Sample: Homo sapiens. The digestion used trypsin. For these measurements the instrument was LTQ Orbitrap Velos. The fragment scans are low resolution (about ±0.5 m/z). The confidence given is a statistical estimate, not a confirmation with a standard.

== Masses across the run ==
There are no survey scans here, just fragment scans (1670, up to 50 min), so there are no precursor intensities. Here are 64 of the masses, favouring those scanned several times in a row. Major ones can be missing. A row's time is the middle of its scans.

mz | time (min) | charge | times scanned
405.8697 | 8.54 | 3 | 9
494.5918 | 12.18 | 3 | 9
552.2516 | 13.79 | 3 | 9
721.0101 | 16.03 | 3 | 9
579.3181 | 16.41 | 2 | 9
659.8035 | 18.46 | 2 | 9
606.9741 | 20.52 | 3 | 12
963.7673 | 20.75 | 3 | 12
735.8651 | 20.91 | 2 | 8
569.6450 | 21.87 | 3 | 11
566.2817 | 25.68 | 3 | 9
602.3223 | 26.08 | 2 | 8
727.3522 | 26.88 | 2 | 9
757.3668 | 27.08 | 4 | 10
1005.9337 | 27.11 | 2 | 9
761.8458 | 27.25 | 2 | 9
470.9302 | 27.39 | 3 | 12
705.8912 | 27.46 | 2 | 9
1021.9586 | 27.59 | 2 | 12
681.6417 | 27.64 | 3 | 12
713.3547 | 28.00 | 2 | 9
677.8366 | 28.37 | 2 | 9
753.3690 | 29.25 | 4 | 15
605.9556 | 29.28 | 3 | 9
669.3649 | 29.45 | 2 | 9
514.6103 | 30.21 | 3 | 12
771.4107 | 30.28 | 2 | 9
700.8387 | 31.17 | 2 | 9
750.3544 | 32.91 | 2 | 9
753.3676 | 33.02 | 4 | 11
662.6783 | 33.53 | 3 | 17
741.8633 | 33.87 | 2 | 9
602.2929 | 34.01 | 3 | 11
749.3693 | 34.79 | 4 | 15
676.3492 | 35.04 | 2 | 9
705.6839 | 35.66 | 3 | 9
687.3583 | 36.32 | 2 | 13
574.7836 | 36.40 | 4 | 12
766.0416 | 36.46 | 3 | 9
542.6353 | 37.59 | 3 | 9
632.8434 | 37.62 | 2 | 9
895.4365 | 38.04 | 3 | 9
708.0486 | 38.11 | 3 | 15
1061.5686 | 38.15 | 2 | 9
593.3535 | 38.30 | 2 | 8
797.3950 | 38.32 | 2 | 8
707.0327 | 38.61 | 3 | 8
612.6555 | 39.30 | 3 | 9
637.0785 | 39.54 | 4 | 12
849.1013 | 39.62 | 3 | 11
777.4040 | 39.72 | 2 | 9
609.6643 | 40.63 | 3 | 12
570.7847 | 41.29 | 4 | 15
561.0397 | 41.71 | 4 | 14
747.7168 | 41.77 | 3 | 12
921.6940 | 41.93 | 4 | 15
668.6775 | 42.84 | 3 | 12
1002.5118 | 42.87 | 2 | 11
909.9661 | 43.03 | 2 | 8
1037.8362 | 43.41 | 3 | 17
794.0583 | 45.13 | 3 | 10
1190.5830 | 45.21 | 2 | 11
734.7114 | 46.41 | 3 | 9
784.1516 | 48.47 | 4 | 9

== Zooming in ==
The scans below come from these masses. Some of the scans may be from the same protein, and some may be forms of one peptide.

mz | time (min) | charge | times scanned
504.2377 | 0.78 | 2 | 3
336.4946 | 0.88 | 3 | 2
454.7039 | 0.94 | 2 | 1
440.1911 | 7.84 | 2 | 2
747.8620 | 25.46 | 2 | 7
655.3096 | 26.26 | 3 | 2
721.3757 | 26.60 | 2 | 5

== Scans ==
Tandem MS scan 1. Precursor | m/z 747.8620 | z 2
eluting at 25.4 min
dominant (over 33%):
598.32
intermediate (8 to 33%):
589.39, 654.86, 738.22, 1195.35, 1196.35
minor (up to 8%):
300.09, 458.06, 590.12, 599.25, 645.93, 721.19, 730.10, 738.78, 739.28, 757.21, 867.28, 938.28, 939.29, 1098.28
Best hit: SVLPGCAEPWNHGK, probability 99%
From: Immunoglobulin heavy constant alpha 1 (IGHA1, P01876)
Peak assignments: y11^2+ (598.32); y12^2+ (654.86); y11 (1195.35); y6 (738.22); y11-H2O^2+ (589.39); y11 M+1 (1196.35); precursor-H2O^2+ (738.78); y8 (938.28); b8 (757.21); y7 (867.28); b3 (300.09); y6-NH3 (721.19); y8 M+1 (939.29)

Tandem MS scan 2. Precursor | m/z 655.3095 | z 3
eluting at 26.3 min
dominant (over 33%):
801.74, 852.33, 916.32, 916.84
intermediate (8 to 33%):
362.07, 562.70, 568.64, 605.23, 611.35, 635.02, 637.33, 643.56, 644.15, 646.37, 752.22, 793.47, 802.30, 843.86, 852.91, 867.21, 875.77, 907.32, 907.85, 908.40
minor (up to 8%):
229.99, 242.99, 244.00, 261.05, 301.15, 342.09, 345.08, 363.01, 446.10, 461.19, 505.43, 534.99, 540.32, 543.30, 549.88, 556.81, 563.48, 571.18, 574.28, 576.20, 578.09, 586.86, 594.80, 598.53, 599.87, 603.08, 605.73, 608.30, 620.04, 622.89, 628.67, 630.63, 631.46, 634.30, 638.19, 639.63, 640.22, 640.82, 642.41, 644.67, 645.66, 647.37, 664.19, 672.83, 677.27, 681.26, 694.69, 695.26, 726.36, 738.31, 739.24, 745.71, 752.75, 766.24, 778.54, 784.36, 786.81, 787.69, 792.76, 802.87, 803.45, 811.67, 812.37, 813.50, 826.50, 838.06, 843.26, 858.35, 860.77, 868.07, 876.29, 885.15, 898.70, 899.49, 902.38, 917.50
Best hit: NVQFNYPHTSVTDVTQN, probability 99%
From: Inter-alpha-trypsin inhibitor heavy chain H2 (ITIH2, P19823)
Peak assignments: b16^2+ (916.32); b14^2+ (801.74); b15^2+ (852.33); b15-NH3^2+ or b15-H2O^2+ (843.86); y15^2+ (875.77); y3 (362.07); b13^2+ (752.22); b11^2+ (644.15); y2 (261.05); y11^2+ (599.87); b6 (766.24); b3 (342.09); y3 M+1 (363.01)

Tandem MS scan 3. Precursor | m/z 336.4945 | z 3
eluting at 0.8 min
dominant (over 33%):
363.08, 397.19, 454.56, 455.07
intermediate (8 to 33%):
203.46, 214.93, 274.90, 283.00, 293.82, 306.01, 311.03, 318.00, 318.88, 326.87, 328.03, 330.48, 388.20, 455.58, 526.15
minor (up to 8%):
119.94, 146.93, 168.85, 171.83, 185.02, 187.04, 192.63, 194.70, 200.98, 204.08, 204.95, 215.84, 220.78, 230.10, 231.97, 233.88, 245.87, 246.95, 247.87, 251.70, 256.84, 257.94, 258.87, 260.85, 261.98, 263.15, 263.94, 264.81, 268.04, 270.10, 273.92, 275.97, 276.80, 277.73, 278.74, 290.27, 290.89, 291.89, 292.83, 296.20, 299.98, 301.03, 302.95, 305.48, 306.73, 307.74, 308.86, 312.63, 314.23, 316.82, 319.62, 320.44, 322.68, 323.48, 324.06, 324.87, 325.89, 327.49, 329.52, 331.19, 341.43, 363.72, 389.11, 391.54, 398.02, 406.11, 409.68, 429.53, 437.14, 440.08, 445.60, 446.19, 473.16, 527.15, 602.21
Best hit: VDEEEMKK, probability 90%
From: Inter-alpha-trypsin inhibitor heavy chain H1 (ITIH1, P19827)
Peak assignments: y7^2+ (454.56); y6^2+ (397.19); y3-H2O or y6-H2O^2+ (388.20); b2 (214.93); precursor-H2O^3+ (330.48)

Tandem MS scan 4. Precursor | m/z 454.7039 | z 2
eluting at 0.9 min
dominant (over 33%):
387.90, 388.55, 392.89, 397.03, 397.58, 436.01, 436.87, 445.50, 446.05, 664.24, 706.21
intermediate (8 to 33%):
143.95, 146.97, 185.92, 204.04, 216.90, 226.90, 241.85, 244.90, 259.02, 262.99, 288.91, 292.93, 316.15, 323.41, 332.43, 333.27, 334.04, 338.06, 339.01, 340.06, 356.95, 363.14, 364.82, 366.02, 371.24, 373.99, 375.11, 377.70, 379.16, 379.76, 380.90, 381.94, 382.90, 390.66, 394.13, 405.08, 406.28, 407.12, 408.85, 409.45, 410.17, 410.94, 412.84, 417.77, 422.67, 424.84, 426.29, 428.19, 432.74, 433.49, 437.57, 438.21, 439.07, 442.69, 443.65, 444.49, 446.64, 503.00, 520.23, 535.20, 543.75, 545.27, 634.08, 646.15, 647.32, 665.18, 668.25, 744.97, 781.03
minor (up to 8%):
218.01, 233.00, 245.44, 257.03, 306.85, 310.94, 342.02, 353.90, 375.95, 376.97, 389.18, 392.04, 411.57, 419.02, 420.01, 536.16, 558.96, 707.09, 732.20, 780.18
Best hit: DEEEMKK, probability 98%
From: Inter-alpha-trypsin inhibitor heavy chain H1 (ITIH1, P19827)
Peak assignments: precursor-H2O^2+ (445.50); y6^2+ (397.03); y5 (664.24); b4 (503.00); b3 (373.99); b2 (244.90); y4 (535.20); y5 M+1 (665.18); b2-H2O (226.90); y1 (146.97); b5 (634.08); y3 (406.28); a2 (216.90); y3-NH3 (389.18); y2-H2O (257.03); y4 M+1 (536.16)

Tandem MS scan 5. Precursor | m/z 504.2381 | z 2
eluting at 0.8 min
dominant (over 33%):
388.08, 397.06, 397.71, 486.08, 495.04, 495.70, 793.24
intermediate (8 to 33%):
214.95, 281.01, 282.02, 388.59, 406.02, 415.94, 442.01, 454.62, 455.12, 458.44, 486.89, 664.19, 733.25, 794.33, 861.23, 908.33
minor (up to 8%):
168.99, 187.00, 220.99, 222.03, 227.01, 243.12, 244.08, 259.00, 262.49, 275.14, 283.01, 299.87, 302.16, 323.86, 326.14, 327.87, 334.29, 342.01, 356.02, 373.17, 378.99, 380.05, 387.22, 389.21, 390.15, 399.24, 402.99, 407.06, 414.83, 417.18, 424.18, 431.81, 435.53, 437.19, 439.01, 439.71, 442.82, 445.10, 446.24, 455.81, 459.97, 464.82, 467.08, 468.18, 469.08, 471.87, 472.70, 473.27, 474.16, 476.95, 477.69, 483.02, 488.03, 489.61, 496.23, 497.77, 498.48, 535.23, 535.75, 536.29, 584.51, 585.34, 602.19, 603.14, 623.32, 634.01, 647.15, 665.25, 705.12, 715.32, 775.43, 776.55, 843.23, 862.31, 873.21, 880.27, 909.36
The same neutral mass as scan 3, in a different charge state and at about the same time. The peaks in common include scan 3's b2, y6^2+ and y7^2+.
Best hit: VDEEEMKK, probability 99%
From: Inter-alpha-trypsin inhibitor heavy chain H1 (ITIH1, P19827)
Peak assignments: y6^2+ (397.06); precursor-H2O^2+ (495.04); y6 (793.24); y3-H2O (388.08); y7^2+ (454.62); y6 M+1 (794.33); y3 (406.02); y7 (908.33); b2 (214.95); y5 (664.19); b7 (861.23); b6 (733.25); y5 M+1 (665.25); y4 (535.23); b5 (602.19); y3 M+1 (407.06); y7 M+1 (909.36); y5-NH3 (647.15); b7 M+1 (862.31); y2 (275.14); b5 M+1 (603.14); b7-H2O (843.23); a2 (187.00)

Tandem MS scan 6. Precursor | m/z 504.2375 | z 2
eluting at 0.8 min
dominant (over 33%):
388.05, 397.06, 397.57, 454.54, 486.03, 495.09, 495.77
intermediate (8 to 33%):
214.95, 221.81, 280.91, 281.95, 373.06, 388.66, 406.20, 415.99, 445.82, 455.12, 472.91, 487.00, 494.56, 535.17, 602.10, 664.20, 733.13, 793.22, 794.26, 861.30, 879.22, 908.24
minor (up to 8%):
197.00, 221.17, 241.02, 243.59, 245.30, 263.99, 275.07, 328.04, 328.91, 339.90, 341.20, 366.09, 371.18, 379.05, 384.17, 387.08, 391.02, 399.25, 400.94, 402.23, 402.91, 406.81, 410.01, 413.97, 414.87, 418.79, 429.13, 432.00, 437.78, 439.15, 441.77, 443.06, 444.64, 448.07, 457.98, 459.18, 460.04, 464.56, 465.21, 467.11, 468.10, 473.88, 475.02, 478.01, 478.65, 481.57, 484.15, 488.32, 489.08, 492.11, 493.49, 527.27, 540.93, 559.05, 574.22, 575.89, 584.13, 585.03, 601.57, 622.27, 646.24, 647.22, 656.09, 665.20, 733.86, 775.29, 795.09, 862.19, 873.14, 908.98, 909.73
Same precursor as scan 5 and at about the same time. Recurring here: that scan's y2, y3, y4, y5, y6, y6^2+, y7 and y7^2+.
Best hit: VDEEEMKK, probability 99%
From: Inter-alpha-trypsin inhibitor heavy chain H1 (ITIH1, P19827)
Peak assignments: y6^2+ (397.06); precursor-H2O^2+ (495.09); y3-H2O or y6-H2O^2+ (388.05); y7^2+ (454.54); y6 (793.22); b2 (214.95); b4 (472.91); y3 (406.20); y7 (908.24); y6 M+1 (794.26); b7 (861.30); b6 (733.13); y5 (664.20); y4 (535.17); b5 (602.10); b4 M+1 (473.88); y6-H2O (775.29); y2 (275.07); b5-H2O (584.13); b2-H2O (197.00); b7 M+1 (862.19); y5 M+1 (665.20); y5-H2O (646.24)

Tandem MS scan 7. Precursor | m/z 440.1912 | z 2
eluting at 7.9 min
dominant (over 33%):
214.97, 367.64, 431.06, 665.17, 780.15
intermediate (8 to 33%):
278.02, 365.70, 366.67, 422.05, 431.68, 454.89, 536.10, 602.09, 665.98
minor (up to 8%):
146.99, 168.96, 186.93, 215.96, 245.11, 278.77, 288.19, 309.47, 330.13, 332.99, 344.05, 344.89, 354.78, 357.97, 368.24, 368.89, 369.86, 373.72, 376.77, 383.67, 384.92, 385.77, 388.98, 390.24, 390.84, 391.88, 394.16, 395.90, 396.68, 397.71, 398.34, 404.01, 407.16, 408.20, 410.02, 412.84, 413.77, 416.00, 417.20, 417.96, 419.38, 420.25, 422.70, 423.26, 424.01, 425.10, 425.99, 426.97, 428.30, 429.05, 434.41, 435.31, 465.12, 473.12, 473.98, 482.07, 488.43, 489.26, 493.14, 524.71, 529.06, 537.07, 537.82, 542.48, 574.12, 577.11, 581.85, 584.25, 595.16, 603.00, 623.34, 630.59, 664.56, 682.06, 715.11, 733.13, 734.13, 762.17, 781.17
Against scan 6, this peptide measures about 128.09 Da lighter. The peaks in common include scan 6's b2, b4, b5 and b6. Moved by the same mass: that scan's y3 to 278.02 (y2 here), y4 to 407.16 (y3 here), y5 to 536.10 (y4 here), y6 to 665.17 (y5 here), y7 to 780.15 (y6 here).
Best hit: VDEEEMK, probability 99%
From: Inter-alpha-trypsin inhibitor heavy chain H1 (ITIH1, P19827)
Peak assignments: y5 (665.17); precursor-H2O^2+ (431.06); y6 (780.15); b2 (214.97); b5 (602.09); y2 (278.02); y4 (536.10); y5 M+1 (665.98); a2 (186.93); b6 (733.13); b3 (344.05); y3 (407.16); y6 M+1 (781.17); b6-H2O (715.11); y4 M+1 (537.07); b4 (473.12); y3 M+1 (408.20); b6 M+1 (734.13); b5 M+1 (603.00)

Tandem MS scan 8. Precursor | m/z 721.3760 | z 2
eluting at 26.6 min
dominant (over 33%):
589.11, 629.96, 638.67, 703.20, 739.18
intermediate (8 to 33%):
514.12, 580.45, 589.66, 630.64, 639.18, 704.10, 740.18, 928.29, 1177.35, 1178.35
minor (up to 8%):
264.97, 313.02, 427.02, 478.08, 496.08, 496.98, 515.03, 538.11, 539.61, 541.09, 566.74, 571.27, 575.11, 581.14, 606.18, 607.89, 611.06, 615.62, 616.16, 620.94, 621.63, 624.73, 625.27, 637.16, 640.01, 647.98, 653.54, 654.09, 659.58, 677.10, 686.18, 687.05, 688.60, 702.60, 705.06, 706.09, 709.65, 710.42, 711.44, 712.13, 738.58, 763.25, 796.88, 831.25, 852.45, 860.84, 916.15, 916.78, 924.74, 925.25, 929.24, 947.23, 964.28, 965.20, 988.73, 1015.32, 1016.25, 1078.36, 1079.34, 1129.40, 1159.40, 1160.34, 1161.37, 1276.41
Best hit: VVNNSPQPQNVVF, probability 99%
From: Inter-alpha-trypsin inhibitor heavy chain H2 (ITIH2, P19823)
Peak assignments: y6 (703.20); b7 (739.18); y5-NH3 (589.11); y6 M+1 (704.10); b11 (1177.35); y8 (928.29); b5 (514.12); b7 M+1 (740.18); b11 M+1 (1178.35); b9 (964.28); y2 (264.97); y8 M+1 (929.24); y9 (1015.32); b11-NH3 (1160.34); b10 (1078.36); b4 (427.02); b9 M+1 (965.20); y4 (478.08); precursor-H2O^2+ (712.13); b11-H2O (1159.40); b5-NH3 (496.98); b3 (313.02); b5 M+1 (515.03); y9 M+1 (1016.25); b11-NH3 M+1 (1161.37); b10 M+1 (1079.34)

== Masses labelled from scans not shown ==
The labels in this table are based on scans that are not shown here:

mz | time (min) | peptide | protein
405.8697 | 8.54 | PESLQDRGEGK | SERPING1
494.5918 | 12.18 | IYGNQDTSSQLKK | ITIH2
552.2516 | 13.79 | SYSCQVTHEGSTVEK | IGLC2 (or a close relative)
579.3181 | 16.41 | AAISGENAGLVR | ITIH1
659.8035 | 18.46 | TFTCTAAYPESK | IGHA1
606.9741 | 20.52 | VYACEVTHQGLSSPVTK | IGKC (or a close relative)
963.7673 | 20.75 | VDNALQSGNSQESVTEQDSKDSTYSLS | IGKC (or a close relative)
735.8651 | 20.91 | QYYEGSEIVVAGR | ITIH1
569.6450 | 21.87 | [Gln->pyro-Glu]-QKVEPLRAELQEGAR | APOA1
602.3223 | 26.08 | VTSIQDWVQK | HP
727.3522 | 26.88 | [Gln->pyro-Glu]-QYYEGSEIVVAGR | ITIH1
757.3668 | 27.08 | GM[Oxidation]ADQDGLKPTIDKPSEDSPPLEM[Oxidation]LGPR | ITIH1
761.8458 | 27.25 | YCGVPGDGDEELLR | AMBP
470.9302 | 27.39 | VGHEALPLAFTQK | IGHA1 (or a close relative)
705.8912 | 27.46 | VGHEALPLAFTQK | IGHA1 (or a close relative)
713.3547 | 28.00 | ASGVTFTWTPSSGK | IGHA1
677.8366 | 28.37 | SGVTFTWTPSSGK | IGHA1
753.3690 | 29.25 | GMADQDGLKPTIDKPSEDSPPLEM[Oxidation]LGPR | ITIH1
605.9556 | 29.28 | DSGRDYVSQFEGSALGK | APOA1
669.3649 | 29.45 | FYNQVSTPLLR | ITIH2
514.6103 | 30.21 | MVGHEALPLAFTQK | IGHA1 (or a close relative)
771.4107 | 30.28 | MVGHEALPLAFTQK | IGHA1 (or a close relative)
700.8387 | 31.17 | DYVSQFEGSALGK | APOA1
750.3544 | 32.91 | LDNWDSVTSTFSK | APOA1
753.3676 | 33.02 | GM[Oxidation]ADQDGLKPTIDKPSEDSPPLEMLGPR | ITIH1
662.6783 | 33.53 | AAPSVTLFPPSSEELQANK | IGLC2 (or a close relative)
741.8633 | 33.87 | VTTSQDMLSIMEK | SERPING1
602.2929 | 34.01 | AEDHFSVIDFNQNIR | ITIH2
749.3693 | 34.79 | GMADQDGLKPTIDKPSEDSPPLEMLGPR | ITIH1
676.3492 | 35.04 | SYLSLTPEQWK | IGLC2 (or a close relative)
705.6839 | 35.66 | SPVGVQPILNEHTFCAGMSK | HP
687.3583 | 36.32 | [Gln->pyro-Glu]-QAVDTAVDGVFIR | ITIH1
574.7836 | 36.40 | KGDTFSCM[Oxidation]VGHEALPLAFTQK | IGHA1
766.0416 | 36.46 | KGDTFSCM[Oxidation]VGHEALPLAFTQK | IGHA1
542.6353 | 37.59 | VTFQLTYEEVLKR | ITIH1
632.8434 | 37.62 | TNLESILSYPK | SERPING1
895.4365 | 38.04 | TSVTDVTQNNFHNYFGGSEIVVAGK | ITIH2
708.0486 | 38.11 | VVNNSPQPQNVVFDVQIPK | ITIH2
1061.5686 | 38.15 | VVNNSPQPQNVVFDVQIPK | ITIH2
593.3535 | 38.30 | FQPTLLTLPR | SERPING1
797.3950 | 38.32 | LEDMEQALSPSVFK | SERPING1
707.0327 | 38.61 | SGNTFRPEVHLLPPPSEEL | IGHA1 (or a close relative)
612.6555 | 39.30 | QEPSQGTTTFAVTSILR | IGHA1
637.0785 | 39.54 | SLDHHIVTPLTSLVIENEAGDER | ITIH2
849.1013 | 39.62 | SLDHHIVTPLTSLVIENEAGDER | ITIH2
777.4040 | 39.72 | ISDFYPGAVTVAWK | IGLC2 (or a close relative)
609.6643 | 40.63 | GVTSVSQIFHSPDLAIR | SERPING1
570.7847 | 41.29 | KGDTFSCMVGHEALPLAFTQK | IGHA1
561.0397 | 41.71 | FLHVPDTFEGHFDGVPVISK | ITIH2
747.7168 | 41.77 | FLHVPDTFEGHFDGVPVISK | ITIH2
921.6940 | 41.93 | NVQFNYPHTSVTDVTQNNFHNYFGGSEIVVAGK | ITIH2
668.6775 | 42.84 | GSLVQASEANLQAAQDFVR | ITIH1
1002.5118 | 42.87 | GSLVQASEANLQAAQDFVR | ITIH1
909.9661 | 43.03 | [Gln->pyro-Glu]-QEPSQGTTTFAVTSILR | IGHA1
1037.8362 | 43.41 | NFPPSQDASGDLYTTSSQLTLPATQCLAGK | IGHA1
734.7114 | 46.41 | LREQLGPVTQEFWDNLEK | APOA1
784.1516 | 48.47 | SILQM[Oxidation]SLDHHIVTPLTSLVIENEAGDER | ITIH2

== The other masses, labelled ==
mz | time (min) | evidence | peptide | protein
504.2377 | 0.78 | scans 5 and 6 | VDEEEMKK | ITIH1
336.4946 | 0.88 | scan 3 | VDEEEMKK | ITIH1
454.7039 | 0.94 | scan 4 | DEEEMKK | ITIH1
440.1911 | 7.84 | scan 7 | VDEEEMK | ITIH1
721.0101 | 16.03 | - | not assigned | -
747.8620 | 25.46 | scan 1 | SVLPGCAEPWNHGK | IGHA1
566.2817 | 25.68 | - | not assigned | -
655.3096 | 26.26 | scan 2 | NVQFNYPHTSVTDVTQN | ITIH2
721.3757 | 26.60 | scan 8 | VVNNSPQPQNVVF | ITIH2
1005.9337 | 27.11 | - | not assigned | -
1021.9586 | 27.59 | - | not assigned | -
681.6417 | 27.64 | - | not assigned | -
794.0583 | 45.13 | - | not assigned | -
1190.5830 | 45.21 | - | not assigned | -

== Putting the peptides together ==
- Scans 2 and 8: 2 peptides of Inter-alpha-trypsin inhibitor heavy chain H2 (ITIH2, P19823). These scans cover residues 94-106 and 500-516 of its 946 residues.
- Scans 3, 4, 5, 6 and 7: 3 peptides of Inter-alpha-trypsin inhibitor heavy chain H1 (ITIH1, P19827). These scans cover residues 542-549 of its 911 residues.